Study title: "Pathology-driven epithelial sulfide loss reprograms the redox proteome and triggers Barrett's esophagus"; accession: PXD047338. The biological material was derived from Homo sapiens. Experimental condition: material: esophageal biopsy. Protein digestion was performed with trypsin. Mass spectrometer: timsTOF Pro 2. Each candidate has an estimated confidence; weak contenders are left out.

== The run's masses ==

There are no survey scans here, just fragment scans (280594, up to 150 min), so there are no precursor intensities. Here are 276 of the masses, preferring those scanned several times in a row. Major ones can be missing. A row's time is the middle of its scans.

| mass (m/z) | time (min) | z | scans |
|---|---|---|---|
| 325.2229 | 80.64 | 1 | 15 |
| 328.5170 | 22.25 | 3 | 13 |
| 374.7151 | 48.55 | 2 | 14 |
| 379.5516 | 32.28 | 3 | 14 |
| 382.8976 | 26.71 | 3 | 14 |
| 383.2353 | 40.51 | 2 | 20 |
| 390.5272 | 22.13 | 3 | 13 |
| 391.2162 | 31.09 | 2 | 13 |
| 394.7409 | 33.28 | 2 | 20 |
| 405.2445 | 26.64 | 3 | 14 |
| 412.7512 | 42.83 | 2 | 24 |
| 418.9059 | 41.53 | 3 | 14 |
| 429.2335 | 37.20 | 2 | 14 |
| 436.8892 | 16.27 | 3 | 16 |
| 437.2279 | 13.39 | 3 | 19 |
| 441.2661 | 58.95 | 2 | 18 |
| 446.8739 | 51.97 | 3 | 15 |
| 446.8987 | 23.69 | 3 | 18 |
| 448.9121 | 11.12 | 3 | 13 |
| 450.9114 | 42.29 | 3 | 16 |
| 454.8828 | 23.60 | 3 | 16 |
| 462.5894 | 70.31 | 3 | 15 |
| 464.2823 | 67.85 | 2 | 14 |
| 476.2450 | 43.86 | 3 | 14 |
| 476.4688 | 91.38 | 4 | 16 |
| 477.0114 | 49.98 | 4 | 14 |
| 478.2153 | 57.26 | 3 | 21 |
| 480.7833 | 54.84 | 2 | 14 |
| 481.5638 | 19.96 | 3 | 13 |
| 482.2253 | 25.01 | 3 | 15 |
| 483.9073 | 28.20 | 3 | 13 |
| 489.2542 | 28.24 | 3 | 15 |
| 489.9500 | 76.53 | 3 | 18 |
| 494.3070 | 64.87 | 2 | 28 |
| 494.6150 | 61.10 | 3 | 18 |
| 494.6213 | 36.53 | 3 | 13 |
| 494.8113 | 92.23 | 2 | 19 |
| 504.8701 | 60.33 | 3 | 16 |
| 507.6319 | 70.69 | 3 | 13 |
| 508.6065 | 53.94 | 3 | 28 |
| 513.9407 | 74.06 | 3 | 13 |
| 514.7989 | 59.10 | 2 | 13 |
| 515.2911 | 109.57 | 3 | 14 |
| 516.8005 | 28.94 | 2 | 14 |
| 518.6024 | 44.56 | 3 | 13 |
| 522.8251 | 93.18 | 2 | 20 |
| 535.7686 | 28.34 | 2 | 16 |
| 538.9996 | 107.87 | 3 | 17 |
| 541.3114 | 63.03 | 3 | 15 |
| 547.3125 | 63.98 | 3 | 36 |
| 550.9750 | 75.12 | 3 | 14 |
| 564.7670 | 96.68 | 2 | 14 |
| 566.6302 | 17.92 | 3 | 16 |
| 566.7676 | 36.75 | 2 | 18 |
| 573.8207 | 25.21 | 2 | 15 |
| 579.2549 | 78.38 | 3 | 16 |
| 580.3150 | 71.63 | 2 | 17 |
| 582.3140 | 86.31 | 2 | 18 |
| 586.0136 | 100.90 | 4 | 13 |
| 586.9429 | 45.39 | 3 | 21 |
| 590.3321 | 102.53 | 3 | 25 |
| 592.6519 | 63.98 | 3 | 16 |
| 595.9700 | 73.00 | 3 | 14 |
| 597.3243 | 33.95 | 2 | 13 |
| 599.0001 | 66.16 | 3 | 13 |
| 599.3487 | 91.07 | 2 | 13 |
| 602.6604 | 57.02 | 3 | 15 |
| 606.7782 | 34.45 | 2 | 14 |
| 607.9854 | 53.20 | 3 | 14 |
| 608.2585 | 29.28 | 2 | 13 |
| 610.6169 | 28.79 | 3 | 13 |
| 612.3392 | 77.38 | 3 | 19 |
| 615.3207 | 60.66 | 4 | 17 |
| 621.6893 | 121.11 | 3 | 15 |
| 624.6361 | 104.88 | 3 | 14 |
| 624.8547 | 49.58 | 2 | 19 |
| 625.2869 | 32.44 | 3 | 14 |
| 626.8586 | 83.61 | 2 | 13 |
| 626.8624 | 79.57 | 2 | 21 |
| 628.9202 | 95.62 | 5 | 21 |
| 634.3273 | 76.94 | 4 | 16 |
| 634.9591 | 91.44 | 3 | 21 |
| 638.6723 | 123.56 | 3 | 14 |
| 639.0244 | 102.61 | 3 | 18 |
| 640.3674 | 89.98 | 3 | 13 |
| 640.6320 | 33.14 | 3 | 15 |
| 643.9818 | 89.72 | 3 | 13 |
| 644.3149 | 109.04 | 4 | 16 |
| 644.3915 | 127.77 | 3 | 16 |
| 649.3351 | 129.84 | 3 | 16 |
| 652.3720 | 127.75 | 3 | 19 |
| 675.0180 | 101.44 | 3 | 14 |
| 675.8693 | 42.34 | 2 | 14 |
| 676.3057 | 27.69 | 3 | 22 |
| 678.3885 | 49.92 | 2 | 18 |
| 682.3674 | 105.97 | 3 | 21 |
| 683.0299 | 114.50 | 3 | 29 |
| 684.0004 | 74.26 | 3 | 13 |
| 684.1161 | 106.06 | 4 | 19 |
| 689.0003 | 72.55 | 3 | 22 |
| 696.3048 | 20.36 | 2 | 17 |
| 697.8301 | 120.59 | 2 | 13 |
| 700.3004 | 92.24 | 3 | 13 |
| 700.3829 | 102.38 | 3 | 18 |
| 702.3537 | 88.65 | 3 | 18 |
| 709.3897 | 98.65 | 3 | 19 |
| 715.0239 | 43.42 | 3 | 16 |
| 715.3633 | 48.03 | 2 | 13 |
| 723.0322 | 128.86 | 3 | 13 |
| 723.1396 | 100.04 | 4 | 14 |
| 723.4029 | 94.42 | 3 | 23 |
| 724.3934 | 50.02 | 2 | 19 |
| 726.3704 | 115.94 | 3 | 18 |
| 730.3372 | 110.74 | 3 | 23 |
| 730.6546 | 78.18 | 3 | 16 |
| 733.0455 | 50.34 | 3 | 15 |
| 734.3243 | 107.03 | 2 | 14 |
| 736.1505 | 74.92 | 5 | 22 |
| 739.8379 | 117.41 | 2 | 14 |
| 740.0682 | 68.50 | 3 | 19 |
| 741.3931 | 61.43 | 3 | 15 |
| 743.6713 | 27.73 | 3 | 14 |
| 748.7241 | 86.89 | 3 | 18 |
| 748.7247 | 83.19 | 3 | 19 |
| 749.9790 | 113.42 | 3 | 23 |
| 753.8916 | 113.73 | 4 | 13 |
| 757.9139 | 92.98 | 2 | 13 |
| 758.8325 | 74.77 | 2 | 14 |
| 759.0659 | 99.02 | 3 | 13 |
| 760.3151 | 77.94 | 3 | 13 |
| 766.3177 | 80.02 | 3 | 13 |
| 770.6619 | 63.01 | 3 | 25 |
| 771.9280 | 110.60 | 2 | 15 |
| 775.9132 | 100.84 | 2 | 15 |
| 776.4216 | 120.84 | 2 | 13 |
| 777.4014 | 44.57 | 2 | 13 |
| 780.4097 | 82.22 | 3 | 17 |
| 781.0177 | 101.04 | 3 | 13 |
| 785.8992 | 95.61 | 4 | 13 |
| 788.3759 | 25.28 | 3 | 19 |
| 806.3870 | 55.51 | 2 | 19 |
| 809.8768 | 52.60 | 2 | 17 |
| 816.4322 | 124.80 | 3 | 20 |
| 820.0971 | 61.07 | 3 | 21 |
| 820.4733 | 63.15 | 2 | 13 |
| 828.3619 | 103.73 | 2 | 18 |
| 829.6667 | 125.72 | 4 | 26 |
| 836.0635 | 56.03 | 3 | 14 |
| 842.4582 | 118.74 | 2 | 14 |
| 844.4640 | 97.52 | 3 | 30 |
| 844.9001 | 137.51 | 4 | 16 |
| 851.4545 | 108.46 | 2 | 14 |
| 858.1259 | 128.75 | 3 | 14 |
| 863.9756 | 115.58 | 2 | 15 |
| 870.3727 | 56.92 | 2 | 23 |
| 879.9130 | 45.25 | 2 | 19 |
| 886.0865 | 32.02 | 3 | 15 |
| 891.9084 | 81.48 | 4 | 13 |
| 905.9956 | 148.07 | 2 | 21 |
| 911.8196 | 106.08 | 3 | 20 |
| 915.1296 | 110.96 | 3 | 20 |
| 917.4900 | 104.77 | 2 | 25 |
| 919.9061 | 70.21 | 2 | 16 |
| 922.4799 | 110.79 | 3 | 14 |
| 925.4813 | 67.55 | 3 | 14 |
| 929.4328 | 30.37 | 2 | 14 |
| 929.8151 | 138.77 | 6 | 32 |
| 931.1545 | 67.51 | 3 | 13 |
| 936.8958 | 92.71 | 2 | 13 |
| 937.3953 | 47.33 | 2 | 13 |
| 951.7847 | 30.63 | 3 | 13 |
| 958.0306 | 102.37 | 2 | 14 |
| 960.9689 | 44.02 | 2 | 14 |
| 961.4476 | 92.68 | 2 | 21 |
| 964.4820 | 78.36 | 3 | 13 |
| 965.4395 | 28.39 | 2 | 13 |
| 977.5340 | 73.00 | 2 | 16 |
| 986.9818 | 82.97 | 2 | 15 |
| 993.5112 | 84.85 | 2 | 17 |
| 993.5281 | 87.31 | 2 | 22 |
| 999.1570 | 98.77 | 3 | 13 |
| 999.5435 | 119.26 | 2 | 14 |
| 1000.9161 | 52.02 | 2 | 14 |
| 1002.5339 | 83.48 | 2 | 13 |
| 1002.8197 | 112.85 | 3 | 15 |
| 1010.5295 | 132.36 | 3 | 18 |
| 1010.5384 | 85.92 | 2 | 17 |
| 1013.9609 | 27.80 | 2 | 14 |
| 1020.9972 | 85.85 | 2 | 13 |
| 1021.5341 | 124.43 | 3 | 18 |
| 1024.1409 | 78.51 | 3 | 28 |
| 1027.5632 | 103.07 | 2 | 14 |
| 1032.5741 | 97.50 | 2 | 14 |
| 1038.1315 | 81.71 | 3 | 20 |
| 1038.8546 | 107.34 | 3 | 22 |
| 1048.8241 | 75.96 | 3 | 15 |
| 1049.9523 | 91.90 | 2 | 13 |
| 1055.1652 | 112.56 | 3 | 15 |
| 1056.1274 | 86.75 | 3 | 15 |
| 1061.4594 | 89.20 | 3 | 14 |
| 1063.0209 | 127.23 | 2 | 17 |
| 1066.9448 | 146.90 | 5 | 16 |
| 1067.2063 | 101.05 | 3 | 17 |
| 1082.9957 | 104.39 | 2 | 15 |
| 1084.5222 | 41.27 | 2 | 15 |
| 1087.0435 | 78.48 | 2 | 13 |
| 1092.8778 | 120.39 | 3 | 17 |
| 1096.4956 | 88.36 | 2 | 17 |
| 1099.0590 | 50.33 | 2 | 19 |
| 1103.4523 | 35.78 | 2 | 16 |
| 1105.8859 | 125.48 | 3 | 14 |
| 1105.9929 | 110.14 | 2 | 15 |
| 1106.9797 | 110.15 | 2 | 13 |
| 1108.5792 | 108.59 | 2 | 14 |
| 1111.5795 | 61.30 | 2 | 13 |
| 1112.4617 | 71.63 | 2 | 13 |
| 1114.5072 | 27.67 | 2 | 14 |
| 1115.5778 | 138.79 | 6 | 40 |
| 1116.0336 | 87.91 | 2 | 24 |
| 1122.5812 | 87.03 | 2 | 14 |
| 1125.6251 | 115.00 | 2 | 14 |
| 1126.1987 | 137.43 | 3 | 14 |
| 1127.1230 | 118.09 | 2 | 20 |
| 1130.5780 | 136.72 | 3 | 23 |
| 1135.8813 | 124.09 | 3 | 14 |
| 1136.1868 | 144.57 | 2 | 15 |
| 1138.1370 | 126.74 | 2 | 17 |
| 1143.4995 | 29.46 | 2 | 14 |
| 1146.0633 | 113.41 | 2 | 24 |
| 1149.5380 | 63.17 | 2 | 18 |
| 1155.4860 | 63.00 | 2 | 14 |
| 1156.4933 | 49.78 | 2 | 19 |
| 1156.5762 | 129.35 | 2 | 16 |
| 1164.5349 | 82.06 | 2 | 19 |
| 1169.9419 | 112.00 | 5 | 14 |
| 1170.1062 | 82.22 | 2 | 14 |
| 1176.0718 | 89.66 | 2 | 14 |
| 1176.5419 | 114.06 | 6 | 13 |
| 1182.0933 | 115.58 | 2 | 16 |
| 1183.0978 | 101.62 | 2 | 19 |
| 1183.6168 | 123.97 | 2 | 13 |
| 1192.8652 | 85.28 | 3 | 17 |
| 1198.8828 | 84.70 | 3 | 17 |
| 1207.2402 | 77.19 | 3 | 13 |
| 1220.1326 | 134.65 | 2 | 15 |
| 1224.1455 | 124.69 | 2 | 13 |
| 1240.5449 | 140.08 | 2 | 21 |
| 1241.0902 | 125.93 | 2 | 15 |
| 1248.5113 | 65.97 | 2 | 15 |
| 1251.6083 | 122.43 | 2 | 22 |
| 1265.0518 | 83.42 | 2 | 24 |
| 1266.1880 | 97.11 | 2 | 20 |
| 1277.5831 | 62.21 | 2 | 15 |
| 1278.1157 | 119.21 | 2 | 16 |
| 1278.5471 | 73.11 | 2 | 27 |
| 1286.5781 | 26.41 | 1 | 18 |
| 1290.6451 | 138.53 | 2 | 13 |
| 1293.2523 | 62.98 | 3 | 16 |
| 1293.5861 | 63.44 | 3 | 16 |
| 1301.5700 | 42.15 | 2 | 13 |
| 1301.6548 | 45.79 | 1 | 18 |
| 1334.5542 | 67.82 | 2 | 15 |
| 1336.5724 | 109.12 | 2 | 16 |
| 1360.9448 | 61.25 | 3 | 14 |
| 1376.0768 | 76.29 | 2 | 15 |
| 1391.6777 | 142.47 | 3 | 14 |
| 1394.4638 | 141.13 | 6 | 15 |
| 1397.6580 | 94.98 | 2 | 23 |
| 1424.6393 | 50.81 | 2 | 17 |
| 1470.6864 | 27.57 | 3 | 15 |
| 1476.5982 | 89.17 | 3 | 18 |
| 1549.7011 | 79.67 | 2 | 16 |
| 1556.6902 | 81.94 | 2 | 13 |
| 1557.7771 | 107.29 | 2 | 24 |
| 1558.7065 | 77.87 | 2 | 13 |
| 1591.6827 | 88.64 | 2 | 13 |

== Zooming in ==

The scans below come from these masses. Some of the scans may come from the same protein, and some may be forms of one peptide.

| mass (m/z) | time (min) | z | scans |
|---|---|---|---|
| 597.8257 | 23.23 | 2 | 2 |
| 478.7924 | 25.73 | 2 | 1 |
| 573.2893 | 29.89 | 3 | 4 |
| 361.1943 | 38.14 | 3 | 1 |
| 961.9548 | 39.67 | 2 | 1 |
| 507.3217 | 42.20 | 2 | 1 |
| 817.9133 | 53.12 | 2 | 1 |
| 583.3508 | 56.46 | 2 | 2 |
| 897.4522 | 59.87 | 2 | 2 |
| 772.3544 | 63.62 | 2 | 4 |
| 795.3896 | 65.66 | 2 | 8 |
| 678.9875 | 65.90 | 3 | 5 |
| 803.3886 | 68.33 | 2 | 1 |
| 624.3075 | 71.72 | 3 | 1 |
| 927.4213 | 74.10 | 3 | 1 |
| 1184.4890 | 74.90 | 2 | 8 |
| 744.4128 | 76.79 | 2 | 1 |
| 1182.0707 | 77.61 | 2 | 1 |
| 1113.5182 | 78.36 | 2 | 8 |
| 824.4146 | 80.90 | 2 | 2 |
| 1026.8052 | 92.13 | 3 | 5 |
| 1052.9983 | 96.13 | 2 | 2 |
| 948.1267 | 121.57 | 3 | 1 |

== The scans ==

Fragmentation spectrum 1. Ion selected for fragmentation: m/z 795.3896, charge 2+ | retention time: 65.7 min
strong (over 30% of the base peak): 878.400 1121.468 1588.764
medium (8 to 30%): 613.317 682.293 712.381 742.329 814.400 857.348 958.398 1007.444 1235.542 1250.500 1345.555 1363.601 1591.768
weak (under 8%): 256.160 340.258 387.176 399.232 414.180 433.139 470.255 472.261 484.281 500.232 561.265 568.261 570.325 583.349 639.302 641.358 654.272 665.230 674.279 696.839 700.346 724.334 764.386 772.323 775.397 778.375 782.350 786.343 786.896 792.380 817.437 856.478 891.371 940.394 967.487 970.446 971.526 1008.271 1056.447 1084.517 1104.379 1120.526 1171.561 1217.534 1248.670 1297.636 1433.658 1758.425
Fragment ions:
| m/z | ion |
|---|---|
| 724.33 | y6 |
| 878.40 | y8 |
| 1007.44 | y9 |
| 1120.53 | y10 |
| 1235.54 | y11 |
| 470.26 | b5 |
| 583.35 | b6 |
| 712.38 | b7 |
| 814.40 | y8-CH4SO |
| 1171.56 | y11-CH4SO |
| 1217.53 | y11-H2O |
| 786.90 | precursor-NH3^2+ |
Leading candidate: AALVDLEPGTM[+15.9949]DSVR
Posterior probability: 35%

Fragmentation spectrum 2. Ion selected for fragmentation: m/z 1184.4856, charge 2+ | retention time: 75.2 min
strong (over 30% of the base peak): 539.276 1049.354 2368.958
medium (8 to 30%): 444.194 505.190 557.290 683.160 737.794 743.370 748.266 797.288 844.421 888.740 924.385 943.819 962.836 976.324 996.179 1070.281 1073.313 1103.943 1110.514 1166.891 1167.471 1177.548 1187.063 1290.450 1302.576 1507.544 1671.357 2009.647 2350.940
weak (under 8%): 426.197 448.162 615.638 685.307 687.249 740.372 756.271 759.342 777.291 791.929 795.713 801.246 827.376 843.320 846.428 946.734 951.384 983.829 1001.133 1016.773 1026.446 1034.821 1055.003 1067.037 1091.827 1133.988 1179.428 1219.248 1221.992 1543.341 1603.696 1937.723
Fragment ions: -
Leading candidate: none found

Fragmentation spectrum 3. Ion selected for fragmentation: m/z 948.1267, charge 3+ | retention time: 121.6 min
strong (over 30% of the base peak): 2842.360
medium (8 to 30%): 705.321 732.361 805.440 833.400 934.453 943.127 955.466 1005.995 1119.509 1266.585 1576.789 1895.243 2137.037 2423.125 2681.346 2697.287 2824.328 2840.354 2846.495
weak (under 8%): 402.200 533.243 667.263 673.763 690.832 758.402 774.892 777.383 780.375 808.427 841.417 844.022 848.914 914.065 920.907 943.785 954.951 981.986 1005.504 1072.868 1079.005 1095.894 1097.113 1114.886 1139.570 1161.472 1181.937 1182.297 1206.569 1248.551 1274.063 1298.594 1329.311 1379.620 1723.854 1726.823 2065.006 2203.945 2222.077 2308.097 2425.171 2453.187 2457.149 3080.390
Fragment ions:
| m/z | ion |
|---|---|
| 705.32 | y6 |
| 833.40 | y8 |
| 934.45 | y9 |
| 1119.51 | y11 |
| 1266.59 | y12 |
| 732.36 | b13^2+ |
| 1576.79 | b14 |
| 1723.85 | b15 |
| 1005.50 | b18^2+ |
| 2423.13 | b23 |
| 1248.55 | y12-H2O |
| 780.38 | b14-NH3^2+ |
| 2842.36 | precursor |
Leading candidate: SGPFGQLFRPDNFIFGQTGAGNNW[+15.9949]AK
Posterior probability: 35%

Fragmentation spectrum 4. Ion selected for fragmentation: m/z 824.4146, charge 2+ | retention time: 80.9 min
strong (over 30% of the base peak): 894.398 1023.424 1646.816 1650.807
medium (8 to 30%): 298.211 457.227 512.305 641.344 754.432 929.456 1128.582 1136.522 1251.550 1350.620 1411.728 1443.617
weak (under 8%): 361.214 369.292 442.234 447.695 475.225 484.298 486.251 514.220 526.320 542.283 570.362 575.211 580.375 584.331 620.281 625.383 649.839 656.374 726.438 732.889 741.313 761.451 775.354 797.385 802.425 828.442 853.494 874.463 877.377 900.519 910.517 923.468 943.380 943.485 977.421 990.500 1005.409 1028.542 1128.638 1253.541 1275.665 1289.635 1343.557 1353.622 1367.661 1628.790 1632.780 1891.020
Fragment ions:
| m/z | ion |
|---|---|
| 361.21 | y3 |
| 894.40 | y8 |
| 447.70 | y8^2+ |
| 1023.42 | y9 |
| 1136.52 | y10 |
| 1251.55 | y11 |
| 1350.62 | y12 |
| 298.21 | b3 |
| 512.31 | b5 |
| 625.38 | b6 |
| 754.43 | b7 |
| 877.38 | y8-NH3 |
| 1005.41 | y9-H2O |
| 726.44 | a7 |
| 457.23 | int VDLE |
Leading candidate: AILVDLEP[+15.9949]GTM[+15.9949]DSVR
Posterior probability: 35%

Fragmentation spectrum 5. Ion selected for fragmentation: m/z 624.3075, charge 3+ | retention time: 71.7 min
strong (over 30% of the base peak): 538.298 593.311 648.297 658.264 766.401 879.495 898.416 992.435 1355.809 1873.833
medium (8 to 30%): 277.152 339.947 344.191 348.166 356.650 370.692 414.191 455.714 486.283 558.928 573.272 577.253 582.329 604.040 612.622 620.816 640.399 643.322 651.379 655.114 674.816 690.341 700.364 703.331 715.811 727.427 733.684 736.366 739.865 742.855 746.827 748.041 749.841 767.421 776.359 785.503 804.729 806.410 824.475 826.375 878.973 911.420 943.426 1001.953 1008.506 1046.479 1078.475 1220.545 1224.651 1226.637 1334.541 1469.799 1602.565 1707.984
Fragment ions:
| m/z | ion |
|---|---|
| 538.30 | y4 |
| 651.38 | y5 |
| 766.40 | y6 |
| 879.50 | y7 |
| 648.30 | b6 |
| 776.36 | b7 |
| 992.44 | b9 |
| 1220.55 | b11 |
Leading candidate: SKM[+15.9949]DVAQSELDIYLSR
Posterior probability: 90%

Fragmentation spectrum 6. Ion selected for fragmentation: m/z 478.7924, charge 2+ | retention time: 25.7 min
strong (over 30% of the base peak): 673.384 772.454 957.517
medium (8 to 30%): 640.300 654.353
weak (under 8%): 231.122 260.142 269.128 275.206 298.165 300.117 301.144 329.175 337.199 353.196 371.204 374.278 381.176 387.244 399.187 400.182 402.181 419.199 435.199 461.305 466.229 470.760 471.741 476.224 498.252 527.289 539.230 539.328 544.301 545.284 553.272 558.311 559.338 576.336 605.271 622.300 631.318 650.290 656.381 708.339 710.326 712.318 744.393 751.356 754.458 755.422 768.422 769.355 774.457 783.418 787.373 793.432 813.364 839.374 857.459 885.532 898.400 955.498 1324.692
Fragment ions:
| m/z | ion |
|---|---|
| 275.21 | y2 |
| 374.28 | y3 |
| 461.31 | y4 |
| 576.34 | y5 |
| 673.38 | y6 |
| 337.20 | y6^2+ |
| 772.45 | y7 |
| 885.53 | y8 |
| 754.46 | y7-H2O |
| 755.42 | y7-NH3 |
| 793.43 | b8-NH3 |
| 300.12 | int PDS |
| 399.19 | int VPDS |
Leading candidate: ALVPDSVKK
Posterior probability: 99%
Probably co-isolated: FRDGPPLR (2+, m/z 479.27): b3 419.20, b4 476.22, y5 539.33, y6 654.35

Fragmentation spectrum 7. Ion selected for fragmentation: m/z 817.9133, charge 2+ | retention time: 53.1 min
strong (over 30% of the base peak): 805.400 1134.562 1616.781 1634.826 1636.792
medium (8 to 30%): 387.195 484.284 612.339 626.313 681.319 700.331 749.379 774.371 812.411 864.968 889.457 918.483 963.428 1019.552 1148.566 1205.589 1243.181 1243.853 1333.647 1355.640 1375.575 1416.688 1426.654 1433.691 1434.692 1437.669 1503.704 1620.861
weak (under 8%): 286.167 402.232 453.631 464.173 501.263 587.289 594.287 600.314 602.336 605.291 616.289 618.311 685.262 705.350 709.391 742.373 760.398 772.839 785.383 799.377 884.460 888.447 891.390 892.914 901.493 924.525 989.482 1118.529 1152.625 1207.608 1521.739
Fragment ions:
| m/z | ion |
|---|---|
| 805.40 | y7 |
| 918.48 | y8 |
| 1134.56 | y10 |
| 1205.59 | y11 |
| 1333.65 | y12 |
| 1434.69 | y13 |
| 1521.74 | y14 |
| 501.26 | b5 |
| 616.29 | b6 |
| 594.29 | y11-H2O^2+ |
| 1416.69 | y13-H2O |
| 1503.70 | y14-H2O |
| 812.41 | b8-H2O |
Leading candidate: ISTQADTIGTETLER
Posterior probability: 99%

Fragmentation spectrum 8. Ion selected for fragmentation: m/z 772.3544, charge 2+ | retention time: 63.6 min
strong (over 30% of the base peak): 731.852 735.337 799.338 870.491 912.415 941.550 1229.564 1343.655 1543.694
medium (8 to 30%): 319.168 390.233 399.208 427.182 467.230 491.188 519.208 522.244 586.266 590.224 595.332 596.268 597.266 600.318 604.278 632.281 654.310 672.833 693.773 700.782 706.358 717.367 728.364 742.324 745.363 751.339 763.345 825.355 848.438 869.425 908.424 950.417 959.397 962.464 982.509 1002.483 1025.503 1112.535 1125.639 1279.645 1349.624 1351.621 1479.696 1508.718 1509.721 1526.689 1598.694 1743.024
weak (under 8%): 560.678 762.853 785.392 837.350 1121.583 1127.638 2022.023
Fragment ions:
| m/z | ion |
|---|---|
| 319.17 | y3 |
| 742.32 | y6 |
| 799.34 | y7 |
| 912.42 | y8 |
| 1025.50 | y9 |
| 1112.54 | y10 |
| 519.21 | b5 |
| 632.28 | b6 |
| 745.36 | b7 |
| 735.34 | y7-CH4SO |
| 763.35 | precursor-H2O^2+ |
| 1543.69 | precursor |
Leading candidate: TSQDSLLGM[+15.9949]EFSGR
Posterior probability: 90%

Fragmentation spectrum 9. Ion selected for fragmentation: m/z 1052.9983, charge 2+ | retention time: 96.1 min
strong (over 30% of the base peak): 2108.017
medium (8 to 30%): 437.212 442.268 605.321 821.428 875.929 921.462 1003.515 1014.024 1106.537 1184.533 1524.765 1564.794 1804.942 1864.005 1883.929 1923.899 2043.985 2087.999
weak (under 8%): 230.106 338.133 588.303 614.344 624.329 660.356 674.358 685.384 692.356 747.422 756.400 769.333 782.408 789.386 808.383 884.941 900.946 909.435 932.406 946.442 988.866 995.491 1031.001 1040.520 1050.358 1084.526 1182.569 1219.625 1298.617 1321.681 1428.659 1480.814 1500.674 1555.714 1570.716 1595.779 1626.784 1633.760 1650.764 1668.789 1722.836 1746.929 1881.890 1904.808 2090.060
Fragment ions:
| m/z | ion |
|---|---|
| 338.13 | y3 |
| 921.46 | y8 |
| 1084.53 | y9 |
| 1298.62 | y11 |
| 1500.67 | y13 |
| 442.27 | b4 |
| 605.32 | b5 |
| 692.36 | b6 |
| 1184.53 | b10 |
| 1555.71 | b13 |
| 1668.79 | b14 |
| 588.30 | b5-NH3 |
| 1650.76 | b14-H2O |
| 875.93 | b15-NH3^2+ |
Leading candidate: TQIVYSDDVYKENLVDGF
Posterior probability: 99%

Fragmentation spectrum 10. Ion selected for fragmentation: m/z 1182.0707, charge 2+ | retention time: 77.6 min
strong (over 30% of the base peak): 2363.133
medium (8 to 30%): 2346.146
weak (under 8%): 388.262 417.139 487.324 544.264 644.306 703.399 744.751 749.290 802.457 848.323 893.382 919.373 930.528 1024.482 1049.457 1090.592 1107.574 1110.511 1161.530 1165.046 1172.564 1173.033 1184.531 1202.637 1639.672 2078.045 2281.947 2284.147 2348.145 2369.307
Fragment ions:
| m/z | ion |
|---|---|
| 388.26 | y3 |
| 487.32 | y4 |
| 703.40 | y6 |
| 802.46 | y7 |
| 930.53 | y8 |
| 1202.64 | y11 |
| 749.29 | b7 |
| 919.37 | b9 |
| 1161.53 | b11 |
| 417.14 | b4-H2O |
| 2363.13 | precursor |
Leading candidate: M[+15.9949]ESADQAVAELNGTQVESVQLK
Posterior probability: 90%

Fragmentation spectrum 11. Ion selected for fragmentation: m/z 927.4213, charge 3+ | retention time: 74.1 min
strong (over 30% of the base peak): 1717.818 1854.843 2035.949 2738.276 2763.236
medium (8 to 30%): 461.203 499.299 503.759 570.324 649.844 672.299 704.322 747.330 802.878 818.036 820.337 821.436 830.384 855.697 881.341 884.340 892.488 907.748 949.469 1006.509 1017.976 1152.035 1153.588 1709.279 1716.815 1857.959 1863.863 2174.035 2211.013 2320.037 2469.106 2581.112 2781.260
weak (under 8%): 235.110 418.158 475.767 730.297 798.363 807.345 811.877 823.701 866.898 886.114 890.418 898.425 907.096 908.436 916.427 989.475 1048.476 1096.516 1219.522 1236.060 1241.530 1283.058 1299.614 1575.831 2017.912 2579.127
Fragment ions:
| m/z | ion |
|---|---|
| 499.30 | y5 |
| 821.44 | y9 |
| 892.49 | y10 |
| 1006.51 | y12 |
| 503.76 | y12^2+ |
| 1153.59 | y13 |
| 1716.82 | y20 |
| 1863.86 | y21 |
| 989.48 | y22^2+ |
| 1017.98 | y23^2+ |
| 461.20 | b4 |
| 2017.91 | y23-NH3 |
| 2174.04 | y24-NH3 |
| 1152.04 | y25-NH3^2+ |
| 2579.13 | y27-NH3 |
| 1717.82 | y20 iso1 |
Leading candidate: AIEM[+15.9949]ERGNFGGSFAGSFGGAGGHAPGVAR
Posterior probability: 90%

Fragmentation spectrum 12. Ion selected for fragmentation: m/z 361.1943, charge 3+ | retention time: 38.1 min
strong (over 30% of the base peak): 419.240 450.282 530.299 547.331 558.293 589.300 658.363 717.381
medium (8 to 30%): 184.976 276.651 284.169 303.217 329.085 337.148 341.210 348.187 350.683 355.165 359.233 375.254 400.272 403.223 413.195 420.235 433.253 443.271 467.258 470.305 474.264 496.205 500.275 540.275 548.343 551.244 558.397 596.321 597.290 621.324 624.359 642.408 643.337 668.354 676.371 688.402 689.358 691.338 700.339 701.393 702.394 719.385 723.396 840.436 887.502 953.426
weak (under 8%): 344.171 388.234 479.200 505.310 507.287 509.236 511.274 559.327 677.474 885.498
Fragment ions:
| m/z | ion |
|---|---|
| 303.22 | y2 |
| 450.28 | y3 |
| 547.33 | y4 |
| 676.37 | y5 |
| 433.25 | y3-NH3 |
| 530.30 | y4-NH3 |
| 658.36 | y5-H2O |
Leading candidate: IEYEPFRK
Posterior probability: 50%

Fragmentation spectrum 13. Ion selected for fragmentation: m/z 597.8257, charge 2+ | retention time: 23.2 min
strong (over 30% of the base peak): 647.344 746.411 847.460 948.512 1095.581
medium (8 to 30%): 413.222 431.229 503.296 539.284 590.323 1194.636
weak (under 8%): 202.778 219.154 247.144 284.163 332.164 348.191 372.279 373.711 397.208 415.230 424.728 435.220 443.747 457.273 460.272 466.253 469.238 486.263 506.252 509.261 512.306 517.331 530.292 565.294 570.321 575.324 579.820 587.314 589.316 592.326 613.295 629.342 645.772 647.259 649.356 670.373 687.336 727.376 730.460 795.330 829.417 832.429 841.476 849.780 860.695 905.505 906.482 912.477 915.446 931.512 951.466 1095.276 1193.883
Fragment ions:
| m/z | ion |
|---|---|
| 503.30 | y4 |
| 590.32 | y5 |
| 647.34 | y6 |
| 746.41 | y7 |
| 373.71 | y7^2+ |
| 847.46 | y8 |
| 948.51 | y9 |
| 1095.58 | y10 |
| 247.14 | b2 |
| 348.19 | b3 |
| 415.23 | y3-NH3 |
| 486.26 | y4-NH3 |
| 629.34 | y6-H2O |
| 466.25 | y9-NH3^2+ |
| 539.28 | y10-H2O^2+ |
| 431.23 | b4-H2O |
| 530.29 | b5-H2O |
| 587.31 | b6-H2O |
| 589.32 | precursor-NH3^2+ |
Leading candidate: VFTTVGSAEKR
Posterior probability: 99%

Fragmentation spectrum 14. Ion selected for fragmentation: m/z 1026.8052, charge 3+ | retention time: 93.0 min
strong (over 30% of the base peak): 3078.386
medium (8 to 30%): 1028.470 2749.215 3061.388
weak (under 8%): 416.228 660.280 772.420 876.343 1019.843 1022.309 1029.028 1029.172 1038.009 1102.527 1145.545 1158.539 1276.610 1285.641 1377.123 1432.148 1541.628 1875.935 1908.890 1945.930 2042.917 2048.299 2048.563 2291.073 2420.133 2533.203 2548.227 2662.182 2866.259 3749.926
Fragment ions:
| m/z | ion |
|---|---|
| 1285.64 | y11 |
| 1945.93 | y17 |
| 1145.55 | y20^2+ |
| 1432.15 | y25^2+ |
| 660.28 | b6 |
| 876.34 | b8 |
| 3078.39 | precursor |
Leading candidate: TNISDEESEQATEM[+15.9949]LVHNAQNLM[+15.9949]QSVK
Posterior probability: 60%

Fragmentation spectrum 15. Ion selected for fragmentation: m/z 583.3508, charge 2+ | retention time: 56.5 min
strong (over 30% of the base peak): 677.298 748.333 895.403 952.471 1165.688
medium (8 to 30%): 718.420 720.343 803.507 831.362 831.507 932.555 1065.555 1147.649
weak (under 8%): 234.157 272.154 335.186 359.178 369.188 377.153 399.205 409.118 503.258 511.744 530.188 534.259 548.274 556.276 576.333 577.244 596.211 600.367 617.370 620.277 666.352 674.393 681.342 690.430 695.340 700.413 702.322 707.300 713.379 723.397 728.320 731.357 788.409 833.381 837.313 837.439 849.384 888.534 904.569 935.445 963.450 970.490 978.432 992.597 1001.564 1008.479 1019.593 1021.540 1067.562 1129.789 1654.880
Fragment ions:
| m/z | ion |
|---|---|
| 335.19 | y3 |
| 617.37 | b5 |
| 718.42 | b6 |
| 831.51 | b7 |
| 932.56 | b8 |
| 1019.59 | b9 |
| 700.41 | b6-H2O |
| 1001.56 | b9-H2O |
| 690.43 | a6 |
| 803.51 | a7 |
| 1165.69 | precursor |
Leading candidate: RLIFSTITSK
Posterior probability: 90%
Probably co-isolated: VIDNFTSQLK (2+, m/z 582.82): y5 576.33, y6 723.40, y7 837.44, y8 952.47, y9 1065.56

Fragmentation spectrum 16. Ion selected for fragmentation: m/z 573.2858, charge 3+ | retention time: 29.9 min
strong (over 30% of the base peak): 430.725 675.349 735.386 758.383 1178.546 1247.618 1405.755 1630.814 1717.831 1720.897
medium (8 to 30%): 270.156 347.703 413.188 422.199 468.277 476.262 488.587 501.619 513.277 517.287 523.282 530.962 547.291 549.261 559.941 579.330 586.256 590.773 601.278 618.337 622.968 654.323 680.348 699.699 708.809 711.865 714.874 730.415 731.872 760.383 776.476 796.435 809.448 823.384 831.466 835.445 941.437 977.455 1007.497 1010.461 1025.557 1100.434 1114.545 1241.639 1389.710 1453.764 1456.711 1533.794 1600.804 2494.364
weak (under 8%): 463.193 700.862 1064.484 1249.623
Fragment ions:
| m/z | ion |
|---|---|
| 618.34 | y6 |
| 675.35 | y7 |
| 1010.46 | y10 |
| 1178.55 | y12 |
| 1533.79 | y15 |
| 1630.81 | y16 |
| 1064.48 | y11-NH3 |
| 758.38 | y15-H2O^2+ |
| 523.28 | b5-NH3 |
Leading candidate: SPQVKPASTM[+15.9949]GM[+15.9949]GPLGK
Posterior probability: 90%

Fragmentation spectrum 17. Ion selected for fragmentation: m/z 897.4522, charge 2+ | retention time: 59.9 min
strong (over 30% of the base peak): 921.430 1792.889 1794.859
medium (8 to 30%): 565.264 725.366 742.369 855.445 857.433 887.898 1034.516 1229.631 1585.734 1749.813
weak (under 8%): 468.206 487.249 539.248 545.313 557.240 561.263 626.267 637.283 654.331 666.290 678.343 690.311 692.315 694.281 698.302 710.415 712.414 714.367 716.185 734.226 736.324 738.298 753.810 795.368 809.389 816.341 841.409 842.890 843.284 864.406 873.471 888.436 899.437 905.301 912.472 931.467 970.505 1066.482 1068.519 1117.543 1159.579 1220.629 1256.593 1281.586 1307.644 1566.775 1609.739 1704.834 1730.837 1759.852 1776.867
Fragment ions:
| m/z | ion |
|---|---|
| 468.21 | y4 |
| 565.26 | y5 |
| 678.34 | y6 |
| 864.41 | y8 |
| 921.43 | y9 |
| 1034.52 | y10 |
| 1220.63 | y12 |
| 1307.64 | y13 |
| 654.33 | y13^2+ |
| 487.25 | b5 |
| 873.47 | b9 |
| 1229.63 | b13 |
| 857.43 | y9-CH4SO |
| 742.37 | b8-H2O |
| 855.45 | b9-H2O |
| 912.47 | b10-H2O |
| 888.44 | precursor-H2O^2+ |
Leading candidate: LASTNSSVLGADLPSSM[+15.9949]K
Posterior probability: 90%

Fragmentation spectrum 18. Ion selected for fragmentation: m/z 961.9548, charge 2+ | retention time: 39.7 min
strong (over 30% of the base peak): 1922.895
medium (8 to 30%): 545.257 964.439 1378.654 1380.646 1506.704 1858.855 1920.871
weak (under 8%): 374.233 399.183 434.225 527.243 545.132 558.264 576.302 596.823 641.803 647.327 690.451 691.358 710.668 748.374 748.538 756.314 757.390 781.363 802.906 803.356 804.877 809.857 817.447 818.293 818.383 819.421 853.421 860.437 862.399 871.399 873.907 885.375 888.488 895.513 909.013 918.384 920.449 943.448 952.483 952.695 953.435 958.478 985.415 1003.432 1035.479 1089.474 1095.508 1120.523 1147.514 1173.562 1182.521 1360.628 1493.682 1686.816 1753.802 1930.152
Fragment ions:
| m/z | ion |
|---|---|
| 576.30 | y5 |
| 647.33 | y6 |
| 748.37 | y7 |
| 819.42 | y8 |
| 1035.48 | y10 |
| 1182.52 | y11 |
| 1378.65 | y13 |
| 1506.70 | y14 |
| 818.38 | y15^2+ |
| 545.26 | b5 |
| 1003.43 | b9 |
| 1360.63 | y13-H2O |
| 809.86 | y15-NH3^2+ |
| 399.18 | b4-H2O |
| 527.24 | b5-H2O |
| 871.40 | b8-NH3 |
| 985.42 | b9-H2O |
| 953.44 | precursor-NH3^2+ |
| 1922.90 | precursor |
Leading candidate: SLSEQPVM[+15.9949]DTATATEQAK
Posterior probability: 99%

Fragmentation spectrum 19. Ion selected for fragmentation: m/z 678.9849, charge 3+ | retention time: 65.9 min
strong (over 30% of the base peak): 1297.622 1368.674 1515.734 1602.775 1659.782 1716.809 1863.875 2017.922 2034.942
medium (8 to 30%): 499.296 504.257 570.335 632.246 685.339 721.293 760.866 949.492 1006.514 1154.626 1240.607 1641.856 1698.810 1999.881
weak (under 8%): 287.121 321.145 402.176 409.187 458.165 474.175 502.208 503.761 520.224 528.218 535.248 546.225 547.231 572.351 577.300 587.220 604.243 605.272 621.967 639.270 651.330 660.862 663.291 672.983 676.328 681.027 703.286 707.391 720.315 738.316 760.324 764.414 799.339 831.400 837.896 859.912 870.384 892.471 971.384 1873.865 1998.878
Compared with scan 11, this peptide measures about 745.31 Da lighter. Recurring here: scan 11's y5, y10, y12, y12^2+, y20 and y21.
Fragment ions:
| m/z | ion |
|---|---|
| 499.30 | y5 |
| 570.34 | y6 |
| 707.39 | y7 |
| 764.41 | y8 |
| 892.47 | y10 |
| 949.49 | y11 |
| 1006.51 | y12 |
| 503.76 | y12^2+ |
| 577.30 | y13^2+ |
| 1240.61 | y14 |
| 1297.62 | y15 |
| 1368.67 | y16 |
| 1515.73 | y17 |
| 1602.78 | y18 |
| 1659.78 | y19 |
| 1716.81 | y20 |
| 1863.88 | y21 |
| 621.97 | y21^3+ |
| 738.32 | b8 |
| 676.33 | y16-NH3^2+ |
| 1698.81 | y20-H2O |
| 502.21 | b6-H2O |
| 720.32 | b8-H2O |
| 721.29 | b8-NH3 |
| 760.32 | b18-NH3^2+ |
| 672.98 | precursor-H2O^3+ |
| 2034.94 | precursor |
Leading candidate: GNFGGSFAGSFGGAGGHAPGVAR
Posterior probability: 99%

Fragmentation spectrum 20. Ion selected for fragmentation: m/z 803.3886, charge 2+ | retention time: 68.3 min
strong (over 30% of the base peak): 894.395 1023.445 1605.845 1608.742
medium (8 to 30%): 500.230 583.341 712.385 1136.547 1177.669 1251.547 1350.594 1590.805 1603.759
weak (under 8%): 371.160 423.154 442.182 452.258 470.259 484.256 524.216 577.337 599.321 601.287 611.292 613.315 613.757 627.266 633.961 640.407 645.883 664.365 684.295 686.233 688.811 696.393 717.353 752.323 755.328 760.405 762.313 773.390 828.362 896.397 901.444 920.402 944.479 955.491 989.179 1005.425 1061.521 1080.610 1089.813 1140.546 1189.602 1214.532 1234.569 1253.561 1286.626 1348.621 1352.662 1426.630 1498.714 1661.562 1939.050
Fragment ions:
| m/z | ion |
|---|---|
| 894.40 | y8 |
| 1023.45 | y9 |
| 1251.55 | y11 |
| 470.26 | b5 |
| 583.34 | b6 |
| 712.39 | b7 |
| 1005.43 | y9-H2O |
Leading candidate: AALVDLEPGTM[+31.9898]DSVR
Posterior probability: 40%

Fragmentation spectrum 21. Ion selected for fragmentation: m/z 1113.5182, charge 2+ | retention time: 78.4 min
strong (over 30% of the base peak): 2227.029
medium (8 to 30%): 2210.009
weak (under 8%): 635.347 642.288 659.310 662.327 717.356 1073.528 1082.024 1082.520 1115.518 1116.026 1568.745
Fragment ions:
| m/z | ion |
|---|---|
| 635.35 | y6 |
| 659.31 | b7 |
| 642.29 | b7-NH3 |
Leading candidate: GIGM[+15.9949]GNIGPAGM[+31.9898]GMEGIGFGINK
Posterior probability: 40%

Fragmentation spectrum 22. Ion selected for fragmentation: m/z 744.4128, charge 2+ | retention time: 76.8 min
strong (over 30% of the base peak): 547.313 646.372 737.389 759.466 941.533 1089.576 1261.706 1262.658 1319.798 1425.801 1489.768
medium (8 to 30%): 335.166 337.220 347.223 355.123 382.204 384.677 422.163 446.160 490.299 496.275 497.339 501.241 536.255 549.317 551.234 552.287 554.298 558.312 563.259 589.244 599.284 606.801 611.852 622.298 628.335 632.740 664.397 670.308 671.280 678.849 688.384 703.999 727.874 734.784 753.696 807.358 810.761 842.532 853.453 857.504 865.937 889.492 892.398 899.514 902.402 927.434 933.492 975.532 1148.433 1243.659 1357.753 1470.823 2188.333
Fragment ions:
| m/z | ion |
|---|---|
| 490.30 | y4 |
| 547.31 | y5 |
| 646.37 | y6 |
| 759.47 | y7 |
| 975.53 | y9 |
| 1089.58 | y10 |
| 941.53 | b9 |
| 1243.66 | y12-H2O |
| 496.28 | b5-NH3 |
Leading candidate: ILATNSELVGTLTR
Posterior probability: 90%

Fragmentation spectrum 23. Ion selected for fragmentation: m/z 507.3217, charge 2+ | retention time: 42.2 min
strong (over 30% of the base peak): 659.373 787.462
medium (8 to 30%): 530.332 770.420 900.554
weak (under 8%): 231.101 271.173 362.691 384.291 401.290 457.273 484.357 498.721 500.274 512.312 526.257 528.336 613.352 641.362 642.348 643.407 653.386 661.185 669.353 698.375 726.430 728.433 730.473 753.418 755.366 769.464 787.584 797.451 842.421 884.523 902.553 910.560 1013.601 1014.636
Fragment ions:
| m/z | ion |
|---|---|
| 401.29 | y3 |
| 530.33 | y4 |
| 659.37 | y5 |
| 787.46 | y6 |
| 900.55 | y7 |
| 613.35 | b5 |
| 726.43 | b6 |
| 271.17 | y2-NH3 |
| 512.31 | y4-H2O |
| 641.36 | y5-H2O |
| 642.35 | y5-NH3 |
| 769.46 | y6-H2O |
| 500.27 | int IKEE |
Leading candidate: LIKEELIR
Posterior probability: 98%

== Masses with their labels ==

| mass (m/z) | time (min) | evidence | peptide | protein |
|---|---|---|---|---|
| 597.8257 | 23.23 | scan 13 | VFTTVGSAEKR | FASN |
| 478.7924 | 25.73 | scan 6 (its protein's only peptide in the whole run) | ALVPDSVKK | ENY2 (rests on one peptide) |
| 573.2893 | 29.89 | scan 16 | SPQVKPASTM[+15.9949]GM[+15.9949]GPLGK | TCOF1 |
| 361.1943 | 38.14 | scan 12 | IEYEPFRK (only a guess) | DDX46, if the peptide is right |
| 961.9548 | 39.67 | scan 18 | SLSEQPVM[+15.9949]DTATATEQAK | NELFE |
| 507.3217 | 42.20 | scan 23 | LIKEELIR | DDX46 (or a close relative) |
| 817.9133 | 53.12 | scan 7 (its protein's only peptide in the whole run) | ISTQADTIGTETLER | HBZ (or a close relative) (rests on one peptide) |
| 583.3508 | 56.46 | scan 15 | RLIFSTITSK | PSMC4 |
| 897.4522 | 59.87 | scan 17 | LASTNSSVLGADLPSSM[+15.9949]K | TCOF1 |
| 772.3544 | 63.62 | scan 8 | TSQDSLLGM[+15.9949]EFSGR | FASN |
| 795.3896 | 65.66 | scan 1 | AALVDLEPGTM[+15.9949]DSVR (only a guess) | TUBB6, if the peptide is right |
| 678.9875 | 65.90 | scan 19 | GNFGGSFAGSFGGAGGHAPGVAR | HNRNPM |
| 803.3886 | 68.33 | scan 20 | AALVDLEPGTM[+31.9898]DSVR (only a guess) | TUBB6, if the peptide is right |
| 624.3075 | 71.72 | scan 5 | SKM[+15.9949]DVAQSELDIYLSR | SMC4 |
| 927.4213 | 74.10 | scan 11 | AIEM[+15.9949]ERGNFGGSFAGSFGGAGGHAPGVAR | HNRNPM |
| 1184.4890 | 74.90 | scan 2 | unknown | - |
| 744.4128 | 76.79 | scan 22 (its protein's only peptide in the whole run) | ILATNSELVGTLTR | TAF4 (rests on one peptide) |
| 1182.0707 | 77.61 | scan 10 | M[+15.9949]ESADQAVAELNGTQVESVQLK | NELFE |
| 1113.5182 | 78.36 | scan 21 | GIGM[+15.9949]GNIGPAGM[+31.9898]GMEGIGFGINK (only a guess) | HNRNPM, if the peptide is right |
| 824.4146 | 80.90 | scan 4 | AILVDLEP[+15.9949]GTM[+15.9949]DSVR (only a guess) | TUBB (or a close relative), if the peptide is right |
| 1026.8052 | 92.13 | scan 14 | TNISDEESEQATEM[+15.9949]LVHNAQNLM[+15.9949]QSVK (uncertain) | VCL, if the peptide is right |
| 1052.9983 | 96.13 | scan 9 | TQIVYSDDVYKENLVDGF | NELFE |
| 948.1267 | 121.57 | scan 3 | SGPFGQLFRPDNFIFGQTGAGNNW[+15.9949]AK (only a guess) | TUBB6, if the peptide is right |

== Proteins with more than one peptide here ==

- Scans 8 and 13: 2 peptides of Fatty acid synthase (FASN, P49327). These scans cover residues 1593-1606 and 1695-1705 of its 2511 residues.
- Scans 9, 10 and 18: 3 peptides of Negative elongation factor E (NELFE, P18615). These scans cover residues 49-66, 305-326 and 363-380 of its 380 residues.
- Scans 11 and 19: 2 peptides of Heterogeneous nuclear ribonucleoprotein M (HNRNPM, P52272). These scans cover residues 622-650 of its 730 residues. Scan 21 may belong here too.
- Scans 16 and 17: 2 peptides of Treacle protein (TCOF1, Q13428). These scans cover residues 105-122 and 503-519 of its 1488 residues.